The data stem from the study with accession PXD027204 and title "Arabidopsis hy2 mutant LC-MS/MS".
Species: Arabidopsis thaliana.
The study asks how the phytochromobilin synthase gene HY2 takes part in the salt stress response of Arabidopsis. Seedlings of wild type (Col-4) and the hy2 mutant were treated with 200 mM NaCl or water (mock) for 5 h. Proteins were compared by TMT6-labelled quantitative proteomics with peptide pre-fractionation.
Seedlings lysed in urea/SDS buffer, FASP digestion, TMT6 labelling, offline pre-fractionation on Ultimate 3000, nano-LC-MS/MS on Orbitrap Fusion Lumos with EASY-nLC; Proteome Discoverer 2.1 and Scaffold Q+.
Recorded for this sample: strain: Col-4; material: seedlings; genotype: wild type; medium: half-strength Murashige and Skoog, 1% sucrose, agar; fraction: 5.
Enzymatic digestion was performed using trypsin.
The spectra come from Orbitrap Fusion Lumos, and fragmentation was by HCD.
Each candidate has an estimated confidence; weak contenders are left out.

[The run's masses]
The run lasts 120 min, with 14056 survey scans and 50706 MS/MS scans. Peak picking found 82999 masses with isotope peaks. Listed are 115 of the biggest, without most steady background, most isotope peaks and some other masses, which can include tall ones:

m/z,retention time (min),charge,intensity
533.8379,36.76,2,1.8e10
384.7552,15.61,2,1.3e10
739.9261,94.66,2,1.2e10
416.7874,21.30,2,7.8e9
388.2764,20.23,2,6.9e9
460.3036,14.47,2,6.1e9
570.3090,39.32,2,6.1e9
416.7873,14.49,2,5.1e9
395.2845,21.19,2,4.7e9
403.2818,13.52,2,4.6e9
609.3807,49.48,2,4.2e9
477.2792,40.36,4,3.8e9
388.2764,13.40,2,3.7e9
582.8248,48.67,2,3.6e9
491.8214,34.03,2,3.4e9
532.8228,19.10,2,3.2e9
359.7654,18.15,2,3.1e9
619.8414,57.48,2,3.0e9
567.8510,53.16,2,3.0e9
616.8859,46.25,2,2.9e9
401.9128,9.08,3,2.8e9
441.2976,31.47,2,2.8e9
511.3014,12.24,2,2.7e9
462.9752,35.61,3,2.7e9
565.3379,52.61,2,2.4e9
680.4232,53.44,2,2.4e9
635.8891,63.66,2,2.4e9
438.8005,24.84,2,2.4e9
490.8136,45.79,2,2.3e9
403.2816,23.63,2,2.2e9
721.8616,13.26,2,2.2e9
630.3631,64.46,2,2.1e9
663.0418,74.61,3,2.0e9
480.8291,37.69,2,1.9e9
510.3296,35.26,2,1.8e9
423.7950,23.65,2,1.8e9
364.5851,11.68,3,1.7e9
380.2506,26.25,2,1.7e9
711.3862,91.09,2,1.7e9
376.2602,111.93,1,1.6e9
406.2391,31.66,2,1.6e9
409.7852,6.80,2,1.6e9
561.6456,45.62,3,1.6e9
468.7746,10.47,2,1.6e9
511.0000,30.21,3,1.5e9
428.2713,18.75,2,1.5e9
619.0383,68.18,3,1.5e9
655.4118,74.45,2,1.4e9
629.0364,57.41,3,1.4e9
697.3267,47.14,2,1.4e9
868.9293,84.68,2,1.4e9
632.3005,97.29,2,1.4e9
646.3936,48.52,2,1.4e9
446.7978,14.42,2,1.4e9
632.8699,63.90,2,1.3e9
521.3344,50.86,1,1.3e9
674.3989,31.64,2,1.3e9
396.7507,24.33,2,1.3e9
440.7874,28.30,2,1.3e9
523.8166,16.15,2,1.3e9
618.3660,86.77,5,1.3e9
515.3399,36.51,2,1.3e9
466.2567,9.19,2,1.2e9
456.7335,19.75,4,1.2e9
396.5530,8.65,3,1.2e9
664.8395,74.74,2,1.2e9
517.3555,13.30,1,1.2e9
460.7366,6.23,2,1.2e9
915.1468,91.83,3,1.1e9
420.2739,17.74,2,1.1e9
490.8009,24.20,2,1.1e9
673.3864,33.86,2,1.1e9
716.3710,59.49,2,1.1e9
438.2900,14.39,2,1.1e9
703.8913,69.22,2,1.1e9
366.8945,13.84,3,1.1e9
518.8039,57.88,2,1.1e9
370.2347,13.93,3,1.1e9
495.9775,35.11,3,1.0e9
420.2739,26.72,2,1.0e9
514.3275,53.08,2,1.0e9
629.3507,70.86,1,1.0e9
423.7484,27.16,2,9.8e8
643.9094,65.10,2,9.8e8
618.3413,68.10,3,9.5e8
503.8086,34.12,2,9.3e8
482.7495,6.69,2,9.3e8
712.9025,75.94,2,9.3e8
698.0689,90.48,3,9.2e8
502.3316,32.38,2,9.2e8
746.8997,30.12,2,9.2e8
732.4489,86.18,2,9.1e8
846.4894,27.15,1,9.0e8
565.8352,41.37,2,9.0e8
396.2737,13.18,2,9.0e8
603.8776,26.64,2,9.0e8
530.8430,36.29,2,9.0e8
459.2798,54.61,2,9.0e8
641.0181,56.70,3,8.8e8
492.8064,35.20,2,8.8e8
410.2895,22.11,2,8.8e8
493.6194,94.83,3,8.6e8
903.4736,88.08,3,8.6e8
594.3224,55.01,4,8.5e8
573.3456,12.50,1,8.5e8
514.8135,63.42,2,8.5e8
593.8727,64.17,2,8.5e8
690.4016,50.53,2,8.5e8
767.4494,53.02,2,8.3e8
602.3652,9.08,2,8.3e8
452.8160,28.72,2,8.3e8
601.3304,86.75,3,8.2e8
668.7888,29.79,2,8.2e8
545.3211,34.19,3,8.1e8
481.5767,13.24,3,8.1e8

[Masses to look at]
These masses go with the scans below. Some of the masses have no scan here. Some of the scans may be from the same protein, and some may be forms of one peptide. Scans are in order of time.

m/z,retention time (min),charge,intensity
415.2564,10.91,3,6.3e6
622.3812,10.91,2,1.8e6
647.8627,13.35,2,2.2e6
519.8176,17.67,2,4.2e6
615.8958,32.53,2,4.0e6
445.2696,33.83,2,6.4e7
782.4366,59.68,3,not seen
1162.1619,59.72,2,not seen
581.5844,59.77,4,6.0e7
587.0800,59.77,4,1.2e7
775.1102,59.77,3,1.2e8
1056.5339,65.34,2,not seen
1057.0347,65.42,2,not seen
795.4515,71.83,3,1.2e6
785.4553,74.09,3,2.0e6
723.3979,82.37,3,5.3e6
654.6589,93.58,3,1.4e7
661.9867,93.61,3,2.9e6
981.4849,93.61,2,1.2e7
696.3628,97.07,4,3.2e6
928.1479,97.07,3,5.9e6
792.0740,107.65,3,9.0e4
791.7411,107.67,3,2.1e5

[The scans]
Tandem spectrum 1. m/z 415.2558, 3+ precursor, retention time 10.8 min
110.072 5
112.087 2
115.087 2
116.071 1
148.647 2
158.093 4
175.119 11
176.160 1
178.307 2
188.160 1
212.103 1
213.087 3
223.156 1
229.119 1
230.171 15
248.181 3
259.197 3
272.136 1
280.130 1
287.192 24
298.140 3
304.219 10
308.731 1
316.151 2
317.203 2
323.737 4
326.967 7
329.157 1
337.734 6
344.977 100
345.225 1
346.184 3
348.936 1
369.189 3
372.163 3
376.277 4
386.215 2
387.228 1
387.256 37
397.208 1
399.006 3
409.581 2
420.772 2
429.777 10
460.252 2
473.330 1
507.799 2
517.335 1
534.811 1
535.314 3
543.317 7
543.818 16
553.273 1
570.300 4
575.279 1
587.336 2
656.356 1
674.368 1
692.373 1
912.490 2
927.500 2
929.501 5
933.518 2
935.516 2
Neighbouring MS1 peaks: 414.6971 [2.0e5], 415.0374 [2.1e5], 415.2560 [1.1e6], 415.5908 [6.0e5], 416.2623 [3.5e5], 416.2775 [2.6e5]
Fragment ions:
tag ion: 230.171
y1: 175.119
b4++: 429.777
b2++: 337.734
y5: 570.300
y1-NH3: 158.093
y3-NH3: 369.189
b4-H2O++: 420.772
immonium R-NH3: 112.087
precursor-NH3+++: 409.581
b1: 317.203
y3: 386.215
y5-NH3: 553.273
y2-NH3: 272.136
Leading candidate: [TMT6plex]-SK[TMT6plex]PSPNR
Assignment confidence: 90%
From: Protein KINESIN LIGHT CHAIN-RELATED 1 (KLCR1, O81629)

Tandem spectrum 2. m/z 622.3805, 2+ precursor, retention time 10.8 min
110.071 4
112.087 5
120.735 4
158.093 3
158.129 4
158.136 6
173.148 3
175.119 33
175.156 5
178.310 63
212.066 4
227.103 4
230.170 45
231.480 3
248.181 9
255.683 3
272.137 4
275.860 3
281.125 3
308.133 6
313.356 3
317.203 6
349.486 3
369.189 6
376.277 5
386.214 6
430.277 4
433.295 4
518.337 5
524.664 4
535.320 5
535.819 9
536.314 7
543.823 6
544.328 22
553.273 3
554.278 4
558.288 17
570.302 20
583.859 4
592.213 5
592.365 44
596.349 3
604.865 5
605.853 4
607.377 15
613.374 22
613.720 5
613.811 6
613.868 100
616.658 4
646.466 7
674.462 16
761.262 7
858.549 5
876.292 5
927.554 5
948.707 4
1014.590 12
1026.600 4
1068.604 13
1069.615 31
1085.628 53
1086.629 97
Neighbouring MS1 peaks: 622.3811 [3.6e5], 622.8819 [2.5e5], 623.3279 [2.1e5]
Same neutral mass as scan 1, in a different charge state and at about the same time. The peaks in common include that scan's b1, y1, y3 and y5.
Fragment ions:
precursor-NH3++: 613.868
tag ion: 230.170
y1: 175.119
precursor-H2O++: 613.374
y5: 570.302
b2: 674.462
a2: 646.466
b1: 317.203
y3: 386.214
y3-NH3: 369.189
immonium R-NH3: 112.087
b6++: 535.320
y6: 927.554
b4: 858.549
y2-NH3: 272.137
y5-NH3: 553.273
y1-NH3: 158.093
Leading candidate: [TMT6plex]-SK[TMT6plex]PSPNR
Assignment confidence: 80%
From: Protein KINESIN LIGHT CHAIN-RELATED 1 (KLCR1, O81629), if the peptide is right

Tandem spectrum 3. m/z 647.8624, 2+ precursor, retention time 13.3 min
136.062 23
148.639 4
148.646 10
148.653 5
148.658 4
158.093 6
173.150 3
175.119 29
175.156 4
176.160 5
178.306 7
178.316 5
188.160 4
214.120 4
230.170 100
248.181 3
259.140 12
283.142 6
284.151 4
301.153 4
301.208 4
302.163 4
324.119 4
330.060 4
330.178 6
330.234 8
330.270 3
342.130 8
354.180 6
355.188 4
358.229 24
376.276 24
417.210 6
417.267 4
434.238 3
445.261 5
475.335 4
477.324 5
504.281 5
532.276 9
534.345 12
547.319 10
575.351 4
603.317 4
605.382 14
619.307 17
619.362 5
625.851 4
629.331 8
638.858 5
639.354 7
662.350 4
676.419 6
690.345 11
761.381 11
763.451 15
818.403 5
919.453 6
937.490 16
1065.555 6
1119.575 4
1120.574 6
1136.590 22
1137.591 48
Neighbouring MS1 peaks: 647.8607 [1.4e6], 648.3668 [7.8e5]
Fragment ions:
tag ion: 230.170
b1: 358.229
y1: 376.276
b3: 619.307
y7: 937.490
y4: 605.382
y3: 534.345
b4: 690.345
b5: 761.381
a1: 330.234
precursor-NH3++: 639.354
y5: 676.419
b7: 919.453
precursor-H2O++: 638.858
a4: 662.350
internal-AASA: 301.153
Leading candidate: [TMT6plex]-QC[Carbamidomethyl]TAASAK[TMT6plex]
Assignment confidence: 60%
From: F5J5.2 (Q9SKW8), if the peptide is right

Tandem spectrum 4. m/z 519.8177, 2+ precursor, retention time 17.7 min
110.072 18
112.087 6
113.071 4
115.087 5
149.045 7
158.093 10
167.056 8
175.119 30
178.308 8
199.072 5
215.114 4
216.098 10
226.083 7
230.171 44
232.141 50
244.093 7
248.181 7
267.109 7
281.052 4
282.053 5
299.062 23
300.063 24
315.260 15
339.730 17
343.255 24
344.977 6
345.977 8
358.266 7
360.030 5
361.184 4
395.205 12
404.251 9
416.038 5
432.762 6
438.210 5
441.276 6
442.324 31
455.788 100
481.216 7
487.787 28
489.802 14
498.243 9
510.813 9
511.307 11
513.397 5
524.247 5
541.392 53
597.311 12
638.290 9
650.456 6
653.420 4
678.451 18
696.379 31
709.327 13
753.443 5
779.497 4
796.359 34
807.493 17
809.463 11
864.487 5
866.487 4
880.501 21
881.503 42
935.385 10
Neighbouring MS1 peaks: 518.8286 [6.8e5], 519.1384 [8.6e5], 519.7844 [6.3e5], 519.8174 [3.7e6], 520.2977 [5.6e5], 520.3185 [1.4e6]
Fragment ions:
b3: 541.392
y2: 232.141
tag ion: 230.171
y6: 696.379
b2: 442.324
y1: 175.119
b1: 343.255
immonium H: 110.072
b4: 678.451
b5: 807.493
b4++: 339.730
a1: 315.260
y5: 597.311
precursor-NH3++: 511.307
y1-NH3: 158.093
b5++: 404.251
precursor-H2O++: 510.813
y4: 498.243
internal-HE: 267.109
y4-NH3: 481.216
a4: 650.456
b6++: 432.762
immonium R-NH3: 112.087
a3: 513.397
y2-NH3: 215.114
a5: 779.497
y3: 361.184
Leading candidate: [TMT6plex]-IVVHEGR
Assignment confidence: 99%
From: Putative ribosomal large subunit pseudouridine synthase SVR1, chloroplastic (SVR1, Q8L960)

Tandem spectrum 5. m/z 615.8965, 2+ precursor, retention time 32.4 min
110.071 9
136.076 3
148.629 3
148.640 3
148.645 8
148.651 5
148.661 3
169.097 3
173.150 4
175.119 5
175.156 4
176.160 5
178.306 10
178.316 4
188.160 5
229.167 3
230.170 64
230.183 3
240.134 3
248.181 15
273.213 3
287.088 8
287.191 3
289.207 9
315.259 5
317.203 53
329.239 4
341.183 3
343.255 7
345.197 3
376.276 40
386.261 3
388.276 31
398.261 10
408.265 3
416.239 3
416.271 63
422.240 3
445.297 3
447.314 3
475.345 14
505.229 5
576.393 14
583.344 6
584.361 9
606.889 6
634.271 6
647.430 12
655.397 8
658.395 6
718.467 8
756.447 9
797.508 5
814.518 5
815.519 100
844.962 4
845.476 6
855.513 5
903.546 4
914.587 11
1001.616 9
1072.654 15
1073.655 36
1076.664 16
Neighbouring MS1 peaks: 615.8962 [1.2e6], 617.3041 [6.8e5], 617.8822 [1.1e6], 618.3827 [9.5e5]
Fragment ions:
y6: 815.519
tag ion: 230.170
b2: 416.271
b1: 317.203
y1: 376.276
a2: 388.276
y3: 576.393
y2: 475.345
y4: 647.430
y7: 914.587
b2-H2O: 398.261
b6: 756.447
a1: 289.207
b4: 584.361
b5: 655.397
y5: 718.467
precursor-H2O++: 606.889
b7: 855.513
y6-H2O: 797.508
internal-PAAT: 341.183
y6++: 408.265
internal-PA: 169.097
internal-PAA: 240.134
Leading candidate: [TMT6plex]-SVPAATVK[TMT6plex]
Assignment confidence: 99%
From: Zinc protease PQQL-like (At5g56730, Q9FJT9)

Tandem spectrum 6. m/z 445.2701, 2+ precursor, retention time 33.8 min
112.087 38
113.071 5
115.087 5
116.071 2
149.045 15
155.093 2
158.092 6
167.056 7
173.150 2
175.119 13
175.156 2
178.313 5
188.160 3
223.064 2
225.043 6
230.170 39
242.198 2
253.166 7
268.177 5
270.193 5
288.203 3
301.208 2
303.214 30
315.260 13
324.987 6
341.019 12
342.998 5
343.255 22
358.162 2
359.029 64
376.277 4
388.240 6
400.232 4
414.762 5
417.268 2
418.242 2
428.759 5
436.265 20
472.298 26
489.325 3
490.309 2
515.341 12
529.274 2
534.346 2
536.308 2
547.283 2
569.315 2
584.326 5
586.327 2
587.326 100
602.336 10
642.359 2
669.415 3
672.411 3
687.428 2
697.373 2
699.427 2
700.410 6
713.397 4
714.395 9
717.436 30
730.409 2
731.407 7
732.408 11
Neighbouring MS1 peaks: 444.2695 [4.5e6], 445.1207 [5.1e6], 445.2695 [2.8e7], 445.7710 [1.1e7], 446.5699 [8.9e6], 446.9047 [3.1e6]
Fragment ions: none
Leading candidate: unassigned

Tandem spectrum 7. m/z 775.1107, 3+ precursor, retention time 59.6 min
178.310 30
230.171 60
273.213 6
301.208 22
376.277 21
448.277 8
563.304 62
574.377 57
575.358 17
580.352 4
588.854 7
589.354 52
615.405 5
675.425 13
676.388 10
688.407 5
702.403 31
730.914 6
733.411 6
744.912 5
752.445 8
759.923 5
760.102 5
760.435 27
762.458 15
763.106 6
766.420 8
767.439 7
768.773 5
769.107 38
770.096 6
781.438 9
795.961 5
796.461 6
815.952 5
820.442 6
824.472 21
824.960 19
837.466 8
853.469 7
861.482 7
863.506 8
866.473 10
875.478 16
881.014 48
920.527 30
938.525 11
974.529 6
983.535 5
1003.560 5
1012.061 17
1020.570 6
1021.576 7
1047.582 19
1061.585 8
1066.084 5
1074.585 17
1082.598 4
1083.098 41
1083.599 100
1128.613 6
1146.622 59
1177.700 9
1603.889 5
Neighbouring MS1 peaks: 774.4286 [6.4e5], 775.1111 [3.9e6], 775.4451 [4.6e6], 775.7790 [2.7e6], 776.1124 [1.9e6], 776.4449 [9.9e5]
Fragment ions:
b3: 563.304
tag ion: 230.171
y9: 1146.622
y3: 574.377
b7++: 589.354
y13++: 881.014
precursor-H2O+++: 769.107
b9++: 702.403
y7: 920.527
b1: 301.208
y12++: 824.472
y1: 376.277
b12++: 824.960
y15++: 1012.061
b13++: 875.478
y5: 762.458
y4: 675.425
y14++: 938.525
b4: 676.388
b13-H2O++: 866.473
b11++: 781.438
b7: 1177.700
b2: 448.277
y10++: 752.445
y6: 863.506
b10++: 730.914
b6: 820.442
a1: 273.213
y11++ isotope: 796.461
b5: 733.411
b15++: 974.529
y9-H2O: 1128.613
y11++: 795.961
b12-H2O++: 815.952
internal-LGSK[TMT6plex]: 615.405
b7-H2O++: 580.352
Leading candidate: [TMT6plex]-AFDLGSK[TMT6plex]PEGTSTPTK[TMT6plex]
Assignment confidence: 99%
From: Uncharacterized protein At5g02240 (At5g02240, Q94EG6)

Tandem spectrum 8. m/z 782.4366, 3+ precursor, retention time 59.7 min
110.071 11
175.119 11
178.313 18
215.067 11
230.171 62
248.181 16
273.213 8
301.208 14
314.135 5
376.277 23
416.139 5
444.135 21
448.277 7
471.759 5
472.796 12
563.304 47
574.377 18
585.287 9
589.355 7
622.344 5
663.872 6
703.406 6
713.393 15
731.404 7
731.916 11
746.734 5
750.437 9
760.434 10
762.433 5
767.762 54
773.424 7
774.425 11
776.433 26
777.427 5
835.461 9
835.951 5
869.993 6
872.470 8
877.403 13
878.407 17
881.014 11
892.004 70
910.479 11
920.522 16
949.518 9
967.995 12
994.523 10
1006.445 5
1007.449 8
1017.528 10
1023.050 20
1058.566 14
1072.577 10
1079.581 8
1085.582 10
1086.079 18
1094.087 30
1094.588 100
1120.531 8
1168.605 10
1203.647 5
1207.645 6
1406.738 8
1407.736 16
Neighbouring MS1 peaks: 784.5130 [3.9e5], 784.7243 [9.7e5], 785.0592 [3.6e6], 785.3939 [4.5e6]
Against scan 7, the neutral mass is about 21.98 Da heavier. Recurring here: that scan's b1, b2, b3, b7++, y1, y3 and y7. Moved by the same mass, divided by the ion's charge: that scan's b9++ to 713.393, b12++ to 835.951, y9 to 1168.605, y12++ to 835.461, y13++ to 892.004.
Fragment ions:
y13++: 892.004
tag ion: 230.171
b3: 563.304
precursor-H2O+++: 776.433
y1: 376.277
y15++: 1023.050
y3: 574.377
y7: 920.522
b9++: 713.393
b1: 301.208
y9: 1168.605
y12++: 835.461
y14++: 949.518
a1: 273.213
b2: 448.277
b7++: 589.355
b12++: 835.951
Leading candidate: [TMT6plex]-AFDLGSK[TMT6plex]PEGTSTPTK[TMT6plex] and a sodium ion in place of a proton (+21.982 Da), position not fixed by the fragments
Assignment confidence: 90%
From: Uncharacterized protein At5g02240 (At5g02240, Q94EG6)

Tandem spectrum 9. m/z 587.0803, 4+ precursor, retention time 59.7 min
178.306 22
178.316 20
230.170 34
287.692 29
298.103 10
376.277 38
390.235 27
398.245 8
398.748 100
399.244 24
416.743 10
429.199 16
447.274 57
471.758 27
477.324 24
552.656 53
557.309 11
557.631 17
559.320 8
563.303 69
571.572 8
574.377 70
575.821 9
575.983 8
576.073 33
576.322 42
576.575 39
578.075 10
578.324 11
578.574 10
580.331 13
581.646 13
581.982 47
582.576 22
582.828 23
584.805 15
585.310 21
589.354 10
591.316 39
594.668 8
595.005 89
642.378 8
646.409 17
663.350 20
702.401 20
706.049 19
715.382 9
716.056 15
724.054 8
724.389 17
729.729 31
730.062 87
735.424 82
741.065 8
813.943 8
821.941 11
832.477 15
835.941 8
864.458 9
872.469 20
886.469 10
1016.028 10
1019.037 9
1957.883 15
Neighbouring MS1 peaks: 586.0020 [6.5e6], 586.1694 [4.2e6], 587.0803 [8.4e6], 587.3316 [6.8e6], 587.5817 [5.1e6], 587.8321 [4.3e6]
The same neutral mass and time as scan 8, whose b3, b7++, b12++ and y3 are here too. So it is probably the same peptide, although on its own this scan gives no match.
Fragment ions: none
Leading candidate: no confident match

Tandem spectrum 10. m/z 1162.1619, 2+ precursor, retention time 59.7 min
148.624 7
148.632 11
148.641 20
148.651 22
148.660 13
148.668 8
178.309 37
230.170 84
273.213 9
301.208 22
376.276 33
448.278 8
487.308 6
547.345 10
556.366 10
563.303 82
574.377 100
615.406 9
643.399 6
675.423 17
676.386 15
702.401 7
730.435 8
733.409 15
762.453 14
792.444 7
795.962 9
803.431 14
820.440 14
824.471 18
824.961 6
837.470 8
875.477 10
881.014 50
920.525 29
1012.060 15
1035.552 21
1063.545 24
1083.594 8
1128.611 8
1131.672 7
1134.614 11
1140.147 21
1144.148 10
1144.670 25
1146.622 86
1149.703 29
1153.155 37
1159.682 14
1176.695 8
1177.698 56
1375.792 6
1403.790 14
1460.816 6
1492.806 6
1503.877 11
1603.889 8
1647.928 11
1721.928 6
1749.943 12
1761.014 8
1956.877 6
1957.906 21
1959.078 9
The same neutral mass as scan 7, in a different charge state and at about the same time. The peaks in common include scan 7's y4, y5, y7, y9, y11++, y12++, y13++ and y15++.
Fragment ions:
y3: 574.377
y9: 1146.622
tag ion: 230.170
b3: 563.303
b7: 1177.698
y13++: 881.014
precursor-H2O++: 1153.155
y1: 376.276
y7: 920.525
a7: 1149.703
b1: 301.208
y12++: 824.471
y4: 675.423
b4: 676.386
y15++: 1012.060
b5: 733.409
b7-H2O: 1159.682
b9: 1403.790
y5: 762.453
b6: 820.440
b13: 1749.943
y12: 1647.928
y10: 1503.877
b13++: 875.477
y3-H2O: 556.366
a1: 273.213
y11++: 795.962
internal-LGSK[TMT6plex]: 615.406
y9-H2O: 1128.611
y13: 1761.014
b2: 448.278
b9++: 702.401
a6: 792.444
b10: 1460.816
a9: 1375.792
Leading candidate: [TMT6plex]-AFDLGSK[TMT6plex]PEGTSTPTK[TMT6plex]
Assignment confidence: 99%
From: Uncharacterized protein At5g02240 (At5g02240, Q94EG6)

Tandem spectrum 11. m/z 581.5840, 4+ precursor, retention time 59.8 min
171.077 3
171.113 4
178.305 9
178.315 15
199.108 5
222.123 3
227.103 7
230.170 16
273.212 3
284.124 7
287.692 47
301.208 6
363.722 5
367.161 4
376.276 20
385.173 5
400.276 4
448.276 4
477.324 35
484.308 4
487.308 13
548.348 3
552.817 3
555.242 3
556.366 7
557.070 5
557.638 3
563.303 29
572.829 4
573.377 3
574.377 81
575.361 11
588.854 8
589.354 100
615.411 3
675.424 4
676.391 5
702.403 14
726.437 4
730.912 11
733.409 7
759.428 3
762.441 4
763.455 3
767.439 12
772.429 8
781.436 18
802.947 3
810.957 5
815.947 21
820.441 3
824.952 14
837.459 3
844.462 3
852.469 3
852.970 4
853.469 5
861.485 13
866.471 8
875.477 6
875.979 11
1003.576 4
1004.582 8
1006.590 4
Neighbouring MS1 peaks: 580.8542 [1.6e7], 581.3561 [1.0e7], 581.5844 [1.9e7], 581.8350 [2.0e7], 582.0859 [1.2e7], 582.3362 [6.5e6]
The same neutral mass as scan 10, at another charge and at about the same time. Recurring here: that scan's b4, b5, b6, b9++, b13++, y1, y3 and y4.
Fragment ions:
b7++: 589.354
y3: 574.377
y3++: 287.692
y2: 477.324
b3: 563.303
b12-H2O++: 815.947
y1: 376.276
b11++: 781.436
tag ion: 230.170
b12++: 824.952
b9++: 702.403
b13++ isotope: 875.979
b10++: 730.912
b13-H2O++: 866.471
b11-H2O++: 772.429
internal-PEG: 284.124
y3-H2O: 556.366
internal-PE: 227.103
b5: 733.409
b1: 301.208
b13++: 875.477
internal-PEGT: 385.173
b4: 676.391
internal-TP: 199.108
internal-LG: 171.113
b2: 448.276
y4: 675.424
a1: 273.212
b6: 820.441
Leading candidate: [TMT6plex]-AFDLGSK[TMT6plex]PEGTSTPTK[TMT6plex]
Assignment confidence: 99%
From: Uncharacterized protein At5g02240 (At5g02240, Q94EG6)

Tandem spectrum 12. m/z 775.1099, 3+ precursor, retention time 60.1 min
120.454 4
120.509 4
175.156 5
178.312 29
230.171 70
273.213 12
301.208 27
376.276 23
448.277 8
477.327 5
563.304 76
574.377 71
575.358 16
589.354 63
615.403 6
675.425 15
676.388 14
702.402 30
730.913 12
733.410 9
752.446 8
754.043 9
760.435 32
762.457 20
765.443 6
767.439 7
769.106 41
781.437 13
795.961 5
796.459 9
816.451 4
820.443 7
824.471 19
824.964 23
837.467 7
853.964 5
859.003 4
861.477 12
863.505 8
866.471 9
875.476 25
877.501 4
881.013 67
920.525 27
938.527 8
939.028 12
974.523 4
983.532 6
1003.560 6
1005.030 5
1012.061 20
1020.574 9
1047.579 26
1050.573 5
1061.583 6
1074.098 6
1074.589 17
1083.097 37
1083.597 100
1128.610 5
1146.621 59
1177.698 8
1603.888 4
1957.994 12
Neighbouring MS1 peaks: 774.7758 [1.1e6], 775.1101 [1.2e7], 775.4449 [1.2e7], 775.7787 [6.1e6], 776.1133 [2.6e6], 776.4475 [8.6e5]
The same neutral mass as scan 11, in a different charge state and at about the same time. Shared peaks include that scan's b9++, b10++, b11++, b13++, y1, y2, y3 and y4.
Fragment ions:
b3: 563.304
y3: 574.377
tag ion: 230.171
y13++: 881.013
b7++: 589.354
y9: 1146.621
precursor-H2O+++: 769.106
b9++: 702.402
y7: 920.525
b1: 301.208
b13++: 875.476
y1: 376.276
y15++: 1012.061
y5: 762.457
y12++: 824.471
y4: 675.425
b4: 676.388
b11++: 781.437
b10++: 730.913
y14++ isotope: 939.028
a1: 273.213
y11++ isotope: 796.459
b13-H2O++: 866.471
b5: 733.410
y6: 863.505
y10++: 752.446
b7: 1177.698
b2: 448.277
y14++: 938.527
b6: 820.443
internal-LGSK[TMT6plex]: 615.403
y11++: 795.961
y9-H2O: 1128.610
y2: 477.327
b15++: 974.523
Leading candidate: [TMT6plex]-AFDLGSK[TMT6plex]PEGTSTPTK[TMT6plex]
Assignment confidence: 99%
From: Uncharacterized protein At5g02240 (At5g02240, Q94EG6)

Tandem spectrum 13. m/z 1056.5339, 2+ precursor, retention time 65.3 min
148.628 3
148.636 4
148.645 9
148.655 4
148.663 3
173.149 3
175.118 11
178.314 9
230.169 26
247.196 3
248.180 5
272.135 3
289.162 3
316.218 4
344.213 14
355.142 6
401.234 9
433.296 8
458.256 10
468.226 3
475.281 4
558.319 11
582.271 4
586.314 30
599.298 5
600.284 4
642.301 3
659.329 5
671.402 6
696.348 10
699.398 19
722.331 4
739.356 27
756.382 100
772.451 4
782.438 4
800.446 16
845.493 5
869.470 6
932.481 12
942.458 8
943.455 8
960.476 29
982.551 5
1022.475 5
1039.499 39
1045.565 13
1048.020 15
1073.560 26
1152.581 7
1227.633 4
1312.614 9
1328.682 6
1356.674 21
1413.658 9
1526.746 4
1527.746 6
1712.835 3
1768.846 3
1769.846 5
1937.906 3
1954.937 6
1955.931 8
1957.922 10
Fragment ions:
y6: 756.382
y9: 1039.499
b4: 586.314
b7: 960.476
y6-NH3: 739.356
b8: 1073.560
tag ion: 230.169
b11: 1356.674
b5: 699.398
b6: 800.446
precursor-NH3++: 1048.020
b1: 344.213
a8: 1045.565
a7: 932.481
y1: 175.118
a4: 558.319
b3: 458.256
y12: 1413.658
y11: 1312.614
b2: 401.234
b7-NH3: 943.455
y10: 1152.581
y13 isotope: 1527.746
a11: 1328.682
a5: 671.402
internal-PPC[Carbamidomethyl]: 355.142
y9-NH3: 1022.475
y16 isotope: 1769.846
y5: 659.329
a1: 316.218
internal-PPC[Carbamidomethyl]LN: 582.271
a6: 772.451
b10: 1227.633
y13: 1526.746
b6-H2O: 782.438
y16: 1768.846
y2-NH3: 272.135
y2: 289.162
internal-PPC[Carbamidomethyl]L: 468.226
y5-NH3: 642.301
Leading candidate: [TMT6plex]-NGGQLTC[Carbamidomethyl]LPGEPPC[Carbamidomethyl]LNR
Assignment confidence: 99%
From: GDSL esterase/lipase At1g29660 (At1g29660, Q9C7N5)

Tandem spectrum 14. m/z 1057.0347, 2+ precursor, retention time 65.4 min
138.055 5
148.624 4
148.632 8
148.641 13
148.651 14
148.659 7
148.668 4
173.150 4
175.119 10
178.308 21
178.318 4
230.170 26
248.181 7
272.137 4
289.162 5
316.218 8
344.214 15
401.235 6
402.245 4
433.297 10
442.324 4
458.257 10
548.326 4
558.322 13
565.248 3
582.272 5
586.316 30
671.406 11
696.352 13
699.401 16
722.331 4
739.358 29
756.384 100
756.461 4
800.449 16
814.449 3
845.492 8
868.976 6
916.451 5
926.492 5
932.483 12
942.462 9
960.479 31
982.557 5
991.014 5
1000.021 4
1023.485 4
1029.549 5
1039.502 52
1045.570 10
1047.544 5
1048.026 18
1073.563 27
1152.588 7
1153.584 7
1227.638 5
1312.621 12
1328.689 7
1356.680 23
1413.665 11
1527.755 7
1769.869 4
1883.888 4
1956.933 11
Fragment ions:
y6: 756.384
y9: 1039.502
b7: 960.479
b4: 586.316
y6-NH3: 739.358
b8: 1073.563
tag ion: 230.170
b11: 1356.680
precursor-NH3++: 1048.026
b6: 800.449
b5: 699.401
b1: 344.214
a4: 558.322
y11: 1312.621
a7: 932.483
y12: 1413.665
a5: 671.406
y1: 175.119
b3: 458.257
a8: 1045.570
a1: 316.218
a11: 1328.689
b9-NH3: 1153.584
y10: 1152.588
b2: 401.235
internal-PPC[Carbamidomethyl]LN: 582.272
y2: 289.162
b10: 1227.638
y3: 402.245
y2-NH3: 272.137
Leading candidate: [TMT6plex]-NGGQLTC[Carbamidomethyl]LPGEPPC[Carbamidomethyl]LNR isolated at M+1
Assignment confidence: 99%
From: GDSL esterase/lipase At1g29660 (At1g29660, Q9C7N5)

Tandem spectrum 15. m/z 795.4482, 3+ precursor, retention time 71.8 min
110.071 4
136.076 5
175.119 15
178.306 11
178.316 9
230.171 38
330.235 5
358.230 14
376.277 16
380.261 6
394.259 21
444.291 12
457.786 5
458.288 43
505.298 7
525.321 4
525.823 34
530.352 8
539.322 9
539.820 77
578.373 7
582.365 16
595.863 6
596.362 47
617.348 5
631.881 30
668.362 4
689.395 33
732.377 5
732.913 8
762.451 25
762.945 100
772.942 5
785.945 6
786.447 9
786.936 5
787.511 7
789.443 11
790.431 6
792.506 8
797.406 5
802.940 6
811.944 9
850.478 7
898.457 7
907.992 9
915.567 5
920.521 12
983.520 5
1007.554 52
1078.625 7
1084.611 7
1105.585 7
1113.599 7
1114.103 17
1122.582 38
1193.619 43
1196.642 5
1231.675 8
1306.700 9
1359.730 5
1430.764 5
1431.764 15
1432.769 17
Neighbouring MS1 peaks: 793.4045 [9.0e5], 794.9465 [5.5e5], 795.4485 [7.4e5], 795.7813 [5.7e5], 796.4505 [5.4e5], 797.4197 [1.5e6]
Fragment ions:
b5++: 539.820
y9: 1007.554
b6++: 596.362
b4++: 458.288
y11: 1193.619
y10: 1122.582
tag ion: 230.171
b8++: 689.395
b7++: 631.881
y6: 762.451
b3++: 394.259
y1: 175.119
y8: 920.521
precursor-H2O+++: 789.443
y12: 1306.700
b11++: 811.944
b9++: 732.913
b5: 1078.625
b3: 787.511
b11-H2O++: 802.940
b4: 915.567
immonium Y: 136.076
b14-H2O++: 983.520
Leading candidate: [TMT6plex]-K[TMT6plex]AEQYLADSGTPYTIIR
Assignment confidence: 99%
From: Uncharacterized protein At5g02240 (At5g02240, Q94EG6)
Probable co-eluting peptide: [TMT6plex]-QFYETLTTK[TMT6plex] (2+, m/z 794.95): y1 376.277, b2 505.298, y3 578.373, b3 668.362, y5 792.506, b4 797.406, b5 898.457, y7 1084.611, y8 1231.675

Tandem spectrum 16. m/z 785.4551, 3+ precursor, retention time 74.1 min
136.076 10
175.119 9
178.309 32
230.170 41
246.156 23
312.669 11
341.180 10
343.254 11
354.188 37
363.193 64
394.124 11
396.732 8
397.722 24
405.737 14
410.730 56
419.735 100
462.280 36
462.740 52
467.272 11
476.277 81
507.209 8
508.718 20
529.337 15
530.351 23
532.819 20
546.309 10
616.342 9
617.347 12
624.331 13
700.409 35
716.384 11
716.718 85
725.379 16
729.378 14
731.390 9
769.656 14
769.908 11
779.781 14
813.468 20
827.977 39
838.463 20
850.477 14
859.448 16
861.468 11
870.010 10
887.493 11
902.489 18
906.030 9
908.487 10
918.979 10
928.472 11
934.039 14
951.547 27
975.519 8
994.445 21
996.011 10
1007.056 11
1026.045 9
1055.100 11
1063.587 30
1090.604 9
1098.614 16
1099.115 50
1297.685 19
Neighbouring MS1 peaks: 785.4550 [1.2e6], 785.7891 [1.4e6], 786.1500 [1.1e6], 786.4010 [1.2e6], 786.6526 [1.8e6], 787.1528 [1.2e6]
Fragment ions:
tag ion: 230.170
y14++: 827.977
b4: 700.409
y2: 246.156
b11++: 813.468
y13: 1297.685
b5++: 529.337
b14++: 934.039
precursor-NH3+++: 779.781
b1: 343.254
b16++: 1055.100
y9: 887.493
b12++: 870.010
y1: 175.119
y6: 616.342
Leading candidate: [TMT6plex]-LLEDK[TMT6plex]PGQQSAIAGLEAR
Assignment confidence: 99%
From: Protein KINESIN LIGHT CHAIN-RELATED 1 (KLCR1, O81629)

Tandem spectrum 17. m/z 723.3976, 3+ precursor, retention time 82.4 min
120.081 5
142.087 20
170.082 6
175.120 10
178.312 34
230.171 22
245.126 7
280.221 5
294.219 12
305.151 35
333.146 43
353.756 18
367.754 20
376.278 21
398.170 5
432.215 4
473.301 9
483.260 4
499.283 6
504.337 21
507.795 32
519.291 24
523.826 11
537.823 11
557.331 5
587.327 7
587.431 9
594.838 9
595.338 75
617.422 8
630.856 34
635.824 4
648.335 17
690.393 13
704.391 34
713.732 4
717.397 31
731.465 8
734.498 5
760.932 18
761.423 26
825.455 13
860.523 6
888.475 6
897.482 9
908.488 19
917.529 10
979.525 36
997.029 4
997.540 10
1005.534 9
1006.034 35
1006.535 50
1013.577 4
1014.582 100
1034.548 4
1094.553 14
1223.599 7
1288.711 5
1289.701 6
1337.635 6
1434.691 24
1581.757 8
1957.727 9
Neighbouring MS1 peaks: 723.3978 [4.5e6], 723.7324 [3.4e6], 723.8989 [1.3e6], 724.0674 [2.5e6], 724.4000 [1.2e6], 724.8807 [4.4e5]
Fragment ions:
b6++: 595.338
y9: 979.525
b8++: 704.391
b7++: 630.856
precursor-H2O+++: 717.397
y7: 761.423
y5: 519.291
y13: 1434.691
tag ion: 230.171
b2++: 367.754
y8: 908.488
b9++: 760.932
y6: 648.335
y10: 1094.553
b10++: 825.455
b1++: 294.219
b5++: 537.823
b14++: 997.540
y1: 175.120
b12++: 897.482
b4++: 473.301
b1: 587.431
y14: 1581.757
y11: 1223.599
y2-NH3: 245.126
b12-H2O++: 888.475
y12: 1337.635
b2: 734.498
immonium F: 120.081
Leading candidate: [TMT6plex]-K[TMT6plex]FPNEDAFLESGLSR
Assignment confidence: 99%
From: Sugar transporter ERD6 (ERD6, O04036)

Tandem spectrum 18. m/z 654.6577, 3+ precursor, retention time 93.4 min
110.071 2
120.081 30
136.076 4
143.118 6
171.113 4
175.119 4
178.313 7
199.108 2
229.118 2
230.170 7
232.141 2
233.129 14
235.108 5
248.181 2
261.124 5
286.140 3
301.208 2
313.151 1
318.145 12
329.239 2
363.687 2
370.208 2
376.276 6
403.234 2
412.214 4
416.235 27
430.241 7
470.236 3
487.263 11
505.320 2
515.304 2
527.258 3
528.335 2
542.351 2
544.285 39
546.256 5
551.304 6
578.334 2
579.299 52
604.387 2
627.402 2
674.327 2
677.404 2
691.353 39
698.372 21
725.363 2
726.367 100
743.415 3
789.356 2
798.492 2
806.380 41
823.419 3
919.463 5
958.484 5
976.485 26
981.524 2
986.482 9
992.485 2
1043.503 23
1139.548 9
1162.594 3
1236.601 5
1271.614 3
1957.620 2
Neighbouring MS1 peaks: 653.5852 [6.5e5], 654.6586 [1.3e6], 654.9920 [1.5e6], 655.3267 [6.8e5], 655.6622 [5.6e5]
Fragment ions:
b4: 726.367
b3: 579.299
y8: 806.380
y6: 544.285
y7: 691.353
immonium F: 120.081
b2: 416.235
y10: 976.485
b7: 1043.503
a4: 698.372
internal-PY-CO: 233.129
internal-PYG: 318.145
y5: 487.263
y11: 1139.548
b6: 986.482
y4: 430.241
tag ion: 230.170
a3: 551.304
internal-GI-CO: 143.118
y10-H2O: 958.484
internal-PY: 261.124
internal-PYGID: 546.256
y12: 1236.601
y9: 919.463
y1: 175.119
immonium Y: 136.076
internal-GI: 171.113
b5: 823.419
b9: 1271.614
internal-GID: 286.140
y5-NH3: 470.236
y6-NH3: 527.258
y2: 232.141
y7-NH3: 674.327
b1: 301.208
internal-ID: 229.118
y8-NH3: 789.356
internal-PT: 199.108
internal-GGPT: 313.151
Leading candidate: [TMT6plex]-ADYFPYGIDFGGPTGR
Assignment confidence: 99%
From: GDSL esterase/lipase At1g29660 (At1g29660, Q9C7N5)

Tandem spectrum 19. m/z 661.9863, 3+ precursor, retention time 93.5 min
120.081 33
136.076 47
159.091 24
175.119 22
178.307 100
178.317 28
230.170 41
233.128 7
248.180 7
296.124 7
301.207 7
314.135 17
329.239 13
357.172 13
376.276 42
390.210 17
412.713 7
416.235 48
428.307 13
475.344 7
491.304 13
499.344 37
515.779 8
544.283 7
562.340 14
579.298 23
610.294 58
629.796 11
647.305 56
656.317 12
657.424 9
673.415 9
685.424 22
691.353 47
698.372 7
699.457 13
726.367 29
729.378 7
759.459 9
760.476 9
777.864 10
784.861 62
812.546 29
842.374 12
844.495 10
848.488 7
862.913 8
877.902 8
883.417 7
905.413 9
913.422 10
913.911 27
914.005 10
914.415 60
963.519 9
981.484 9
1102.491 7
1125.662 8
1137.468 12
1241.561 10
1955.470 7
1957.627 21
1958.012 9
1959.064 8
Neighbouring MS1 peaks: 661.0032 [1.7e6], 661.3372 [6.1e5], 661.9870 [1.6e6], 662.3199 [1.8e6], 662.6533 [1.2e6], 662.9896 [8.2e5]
Fragment ions:
y14++: 784.861
b2: 416.235
immonium Y: 136.076
y7: 691.353
tag ion: 230.170
immonium F: 120.081
b4: 726.367
b3: 579.298
y1: 175.119
y15++: 842.374
y12++: 629.796
y12-NH3: 1241.561
y6: 544.283
a4: 698.372
b1: 301.207
Leading candidate: [TMT6plex]-ADYFPYGIDFGGPTGR and a sodium ion in place of a proton (+21.982 Da), position not fixed by the fragments
Assignment confidence: 40%
From: GDSL esterase/lipase At1g29660 (At1g29660, Q9C7N5), if the peptide is right

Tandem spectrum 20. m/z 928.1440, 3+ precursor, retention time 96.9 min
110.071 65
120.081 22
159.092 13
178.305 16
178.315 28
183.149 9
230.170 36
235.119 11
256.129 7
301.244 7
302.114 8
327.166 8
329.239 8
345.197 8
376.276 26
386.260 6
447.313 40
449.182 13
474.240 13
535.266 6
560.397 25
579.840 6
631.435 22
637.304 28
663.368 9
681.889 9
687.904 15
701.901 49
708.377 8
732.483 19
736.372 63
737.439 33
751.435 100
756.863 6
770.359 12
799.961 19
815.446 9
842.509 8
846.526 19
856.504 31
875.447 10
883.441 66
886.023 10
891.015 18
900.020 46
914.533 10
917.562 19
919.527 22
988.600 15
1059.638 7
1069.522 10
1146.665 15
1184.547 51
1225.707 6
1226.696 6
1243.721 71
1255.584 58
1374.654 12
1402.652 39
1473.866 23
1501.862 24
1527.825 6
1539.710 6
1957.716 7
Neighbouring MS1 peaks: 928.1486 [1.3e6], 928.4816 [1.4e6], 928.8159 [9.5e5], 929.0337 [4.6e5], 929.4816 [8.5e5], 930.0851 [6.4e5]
Fragment ions:
y11: 1243.721
b5: 883.441
immonium H: 110.071
b4: 736.372
b8: 1255.584
b7: 1184.547
y2: 447.313
b9: 1402.652
tag ion: 230.170
b3: 637.304
y1: 376.276
y3: 560.397
immonium F: 120.081
y4: 631.435
y6: 846.526
y5: 732.483
y7: 917.562
y8: 988.600
y10: 1146.665
b2: 474.240
internal-FWD: 449.182
immonium W: 159.092
a9: 1374.654
b10++: 770.359
internal-HP: 235.119
b6: 1069.522
y12-H2O++: 681.889
b1: 345.197
internal-WD: 302.114
internal-PSAA: 327.166
a4: 708.377
y9: 1059.638
internal-PSA: 256.129
y11-NH3: 1226.696
y11-H2O: 1225.707
b10: 1539.710
Leading candidate: [TMT6plex]-DEYVFWDAFHPSAAANTAIAK[TMT6plex]
Assignment confidence: 99%
From: GDSL esterase/lipase At1g29660 (At1g29660, Q9C7N5)

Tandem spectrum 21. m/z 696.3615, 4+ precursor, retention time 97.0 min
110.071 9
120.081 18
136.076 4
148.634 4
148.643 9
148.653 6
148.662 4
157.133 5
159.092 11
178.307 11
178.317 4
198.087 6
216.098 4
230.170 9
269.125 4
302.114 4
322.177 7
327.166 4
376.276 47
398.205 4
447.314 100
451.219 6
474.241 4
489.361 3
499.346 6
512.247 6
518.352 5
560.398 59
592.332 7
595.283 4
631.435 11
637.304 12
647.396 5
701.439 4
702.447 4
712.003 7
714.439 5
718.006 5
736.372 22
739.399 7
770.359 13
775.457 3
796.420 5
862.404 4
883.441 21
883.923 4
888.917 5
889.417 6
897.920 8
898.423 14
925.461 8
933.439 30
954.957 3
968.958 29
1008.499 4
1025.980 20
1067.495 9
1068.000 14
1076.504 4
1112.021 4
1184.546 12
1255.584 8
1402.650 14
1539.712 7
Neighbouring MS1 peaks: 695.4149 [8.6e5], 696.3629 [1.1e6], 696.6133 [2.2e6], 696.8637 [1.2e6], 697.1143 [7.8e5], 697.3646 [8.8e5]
Same neutral mass as scan 20, in a different charge state and at about the same time. The peaks in common include scan 20's b8, b9, b10, b10++, y1, y2, y3 and y4.
Fragment ions:
y2: 447.314
y3: 560.398
y1: 376.276
b14++: 933.439
b15++: 968.958
b4: 736.372
b5: 883.441
b16++: 1025.980
immonium F: 120.081
b9: 1402.650
b13++ isotope: 898.423
b17-NH3++: 1068.000
b10++: 770.359
b3: 637.304
b7: 1184.546
immonium W: 159.092
y4: 631.435
b17-H2O++: 1067.495
tag ion: 230.170
immonium H: 110.071
b8: 1255.584
b13++: 897.920
b10: 1539.712
b13-H2O++ isotope: 889.417
internal-PSAAAN: 512.247
internal-NT-H2O: 198.087
b13-H2O++: 888.917
b2: 474.241
internal-NT: 216.098
b12++: 862.404
immonium Y: 136.076
internal-WD: 302.114
b17++: 1076.504
b18++: 1112.021
internal-PSAA: 327.166
internal-PSAAA: 398.205
Leading candidate: [TMT6plex]-DEYVFWDAFHPSAAANTAIAK[TMT6plex]
Assignment confidence: 99%
From: GDSL esterase/lipase At1g29660 (At1g29660, Q9C7N5)

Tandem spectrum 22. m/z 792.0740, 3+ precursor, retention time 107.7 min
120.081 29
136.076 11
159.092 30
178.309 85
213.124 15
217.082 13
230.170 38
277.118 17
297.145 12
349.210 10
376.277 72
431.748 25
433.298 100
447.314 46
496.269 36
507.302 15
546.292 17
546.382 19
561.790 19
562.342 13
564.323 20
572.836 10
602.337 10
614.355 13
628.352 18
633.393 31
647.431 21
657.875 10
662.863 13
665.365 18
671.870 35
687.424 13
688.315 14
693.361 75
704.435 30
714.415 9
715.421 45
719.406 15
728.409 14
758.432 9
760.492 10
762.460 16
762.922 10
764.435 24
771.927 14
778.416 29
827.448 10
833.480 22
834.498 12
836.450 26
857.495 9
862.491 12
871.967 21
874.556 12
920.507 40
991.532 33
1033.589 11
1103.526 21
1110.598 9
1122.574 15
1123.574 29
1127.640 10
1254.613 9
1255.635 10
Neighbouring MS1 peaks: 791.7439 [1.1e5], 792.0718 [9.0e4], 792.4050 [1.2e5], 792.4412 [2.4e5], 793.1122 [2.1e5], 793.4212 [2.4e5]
Fragment ions:
y2: 433.298
y1: 376.277
b5: 715.421
tag ion: 230.170
b7: 991.532
b8 isotope: 1123.574
immonium F: 120.081
y4: 647.431
y3: 546.382
y5: 762.460
b8: 1122.574
a5: 687.424
a6: 834.498
b6: 862.491
b4: 602.337
Leading candidate: [TMT6plex]-SSPTLFEMMASEADTIGK[TMT6plex] isolated at M+1
Assignment confidence: 99%
From: BTB/POZ domain-containing protein At1g63850 (At1g63850, Q9CAJ9)

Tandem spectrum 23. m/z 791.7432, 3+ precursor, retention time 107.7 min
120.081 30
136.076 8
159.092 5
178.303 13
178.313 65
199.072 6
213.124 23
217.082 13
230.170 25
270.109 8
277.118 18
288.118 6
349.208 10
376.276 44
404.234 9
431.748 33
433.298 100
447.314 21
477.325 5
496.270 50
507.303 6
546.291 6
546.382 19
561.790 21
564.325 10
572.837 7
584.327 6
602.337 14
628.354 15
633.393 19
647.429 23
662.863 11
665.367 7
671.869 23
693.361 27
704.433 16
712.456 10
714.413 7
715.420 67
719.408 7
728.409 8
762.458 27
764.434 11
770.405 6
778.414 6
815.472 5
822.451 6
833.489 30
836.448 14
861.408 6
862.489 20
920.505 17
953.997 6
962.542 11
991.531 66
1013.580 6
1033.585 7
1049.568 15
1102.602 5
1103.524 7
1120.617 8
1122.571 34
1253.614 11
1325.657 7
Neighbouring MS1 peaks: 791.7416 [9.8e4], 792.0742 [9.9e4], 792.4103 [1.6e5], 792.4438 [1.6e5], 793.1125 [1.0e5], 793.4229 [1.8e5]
Fragment ions:
y2: 433.298
b5: 715.420
b7: 991.531
y1: 376.276
b8: 1122.571
y6: 833.489
immonium F: 120.081
y5: 762.458
tag ion: 230.170
y4: 647.429
b6: 862.489
y3: 546.382
internal-FE: 277.118
y8: 1049.568
b4: 602.337
internal-SE: 217.082
y7: 962.542
b9: 1253.614
b2: 404.234
y9: 1120.617
internal-ASE-H2O: 270.109
internal-ASE: 288.118
b4-H2O: 584.327
internal-SE-H2O: 199.072
y9-H2O: 1102.602
Leading candidate: [TMT6plex]-SSPTLFEMMASEADTIGK[TMT6plex]
Assignment confidence: 99%
From: BTB/POZ domain-containing protein At1g63850 (At1g63850, Q9CAJ9)
Probable co-eluting peptide: [TMT6plex]-RVSAGLAENQSLSEAWAK[TMT6plex] (3+, m/z 792.44): y2 447.314, y3 633.393, y4 704.433, y6 920.505, y7 1033.585

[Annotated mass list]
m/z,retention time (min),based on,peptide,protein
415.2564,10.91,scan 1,[TMT6plex]-SK[TMT6plex]PSPNR,KLCR1
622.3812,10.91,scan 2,[TMT6plex]-SK[TMT6plex]PSPNR (uncertain),"KLCR1, if the peptide is right"
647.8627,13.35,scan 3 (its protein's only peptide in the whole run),[TMT6plex]-QC[Carbamidomethyl]TAASAK[TMT6plex] (uncertain),"F5J5.2 (Q9SKW8), if the peptide is right (rests on one peptide)"
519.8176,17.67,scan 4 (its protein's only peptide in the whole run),[TMT6plex]-IVVHEGR,SVR1 (rests on one peptide)
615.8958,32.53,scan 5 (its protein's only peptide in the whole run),[TMT6plex]-SVPAATVK[TMT6plex],At5g56730 (rests on one peptide)
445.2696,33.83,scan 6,no label,-
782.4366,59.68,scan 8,"[TMT6plex]-AFDLGSK[TMT6plex]PEGTSTPTK[TMT6plex], carrying a sodium ion in place of a proton (+21.982 Da) at an undetermined site",At5g02240
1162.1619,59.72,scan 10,[TMT6plex]-AFDLGSK[TMT6plex]PEGTSTPTK[TMT6plex],At5g02240
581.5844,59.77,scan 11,[TMT6plex]-AFDLGSK[TMT6plex]PEGTSTPTK[TMT6plex],At5g02240
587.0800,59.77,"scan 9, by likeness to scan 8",[TMT6plex]-AFDLGSK[TMT6plex]PEGTSTPTK[TMT6plex] with a sodium ion in place of a proton (+21.982 Da) (unlocalised),At5g02240
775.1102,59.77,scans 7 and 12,[TMT6plex]-AFDLGSK[TMT6plex]PEGTSTPTK[TMT6plex],At5g02240
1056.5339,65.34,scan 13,[TMT6plex]-NGGQLTC[Carbamidomethyl]LPGEPPC[Carbamidomethyl]LNR,At1g29660
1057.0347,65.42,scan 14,[TMT6plex]-NGGQLTC[Carbamidomethyl]LPGEPPC[Carbamidomethyl]LNR isolated at M+1,At1g29660
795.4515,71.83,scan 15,[TMT6plex]-K[TMT6plex]AEQYLADSGTPYTIIR,At5g02240
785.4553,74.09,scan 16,[TMT6plex]-LLEDK[TMT6plex]PGQQSAIAGLEAR,KLCR1
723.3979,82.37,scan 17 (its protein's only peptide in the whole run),[TMT6plex]-K[TMT6plex]FPNEDAFLESGLSR,ERD6 (rests on one peptide)
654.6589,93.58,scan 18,[TMT6plex]-ADYFPYGIDFGGPTGR,At1g29660
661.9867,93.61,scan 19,"[TMT6plex]-ADYFPYGIDFGGPTGR and a sodium ion in place of a proton (+21.982 Da), position not fixed by the fragments (only a guess)","At1g29660, if the peptide is right"
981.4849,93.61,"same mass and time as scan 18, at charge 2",[TMT6plex]-ADYFPYGIDFGGPTGR,At1g29660
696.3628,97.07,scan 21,[TMT6plex]-DEYVFWDAFHPSAAANTAIAK[TMT6plex],At1g29660
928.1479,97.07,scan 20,[TMT6plex]-DEYVFWDAFHPSAAANTAIAK[TMT6plex],At1g29660
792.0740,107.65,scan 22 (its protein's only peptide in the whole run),[TMT6plex]-SSPTLFEMMASEADTIGK[TMT6plex] isolated at M+1,At1g63850 (rests on one peptide)
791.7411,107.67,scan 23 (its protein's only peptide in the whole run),[TMT6plex]-SSPTLFEMMASEADTIGK[TMT6plex],At1g63850 (rests on one peptide)

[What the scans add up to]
- Scans 1 and 16: 2 peptides of Protein KINESIN LIGHT CHAIN-RELATED 1 (KLCR1, O81629). These scans cover residues 48-54 and 421-438 of its 609 residues. Scan 2 may belong here too.
- Scans 7, 8, 10, 11, 12 and 15: 2 peptides of Uncharacterized protein At5g02240 (At5g02240, Q94EG6). These scans cover residues 157-173 and 225-240 of its 253 residues.
- Scans 13, 14, 18, 20 and 21: 3 peptides of GDSL esterase/lipase At1g29660 (At1g29660, Q9C7N5). These scans cover residues 55-70 and 305-342 of its 364 residues. Scan 19 may belong here too.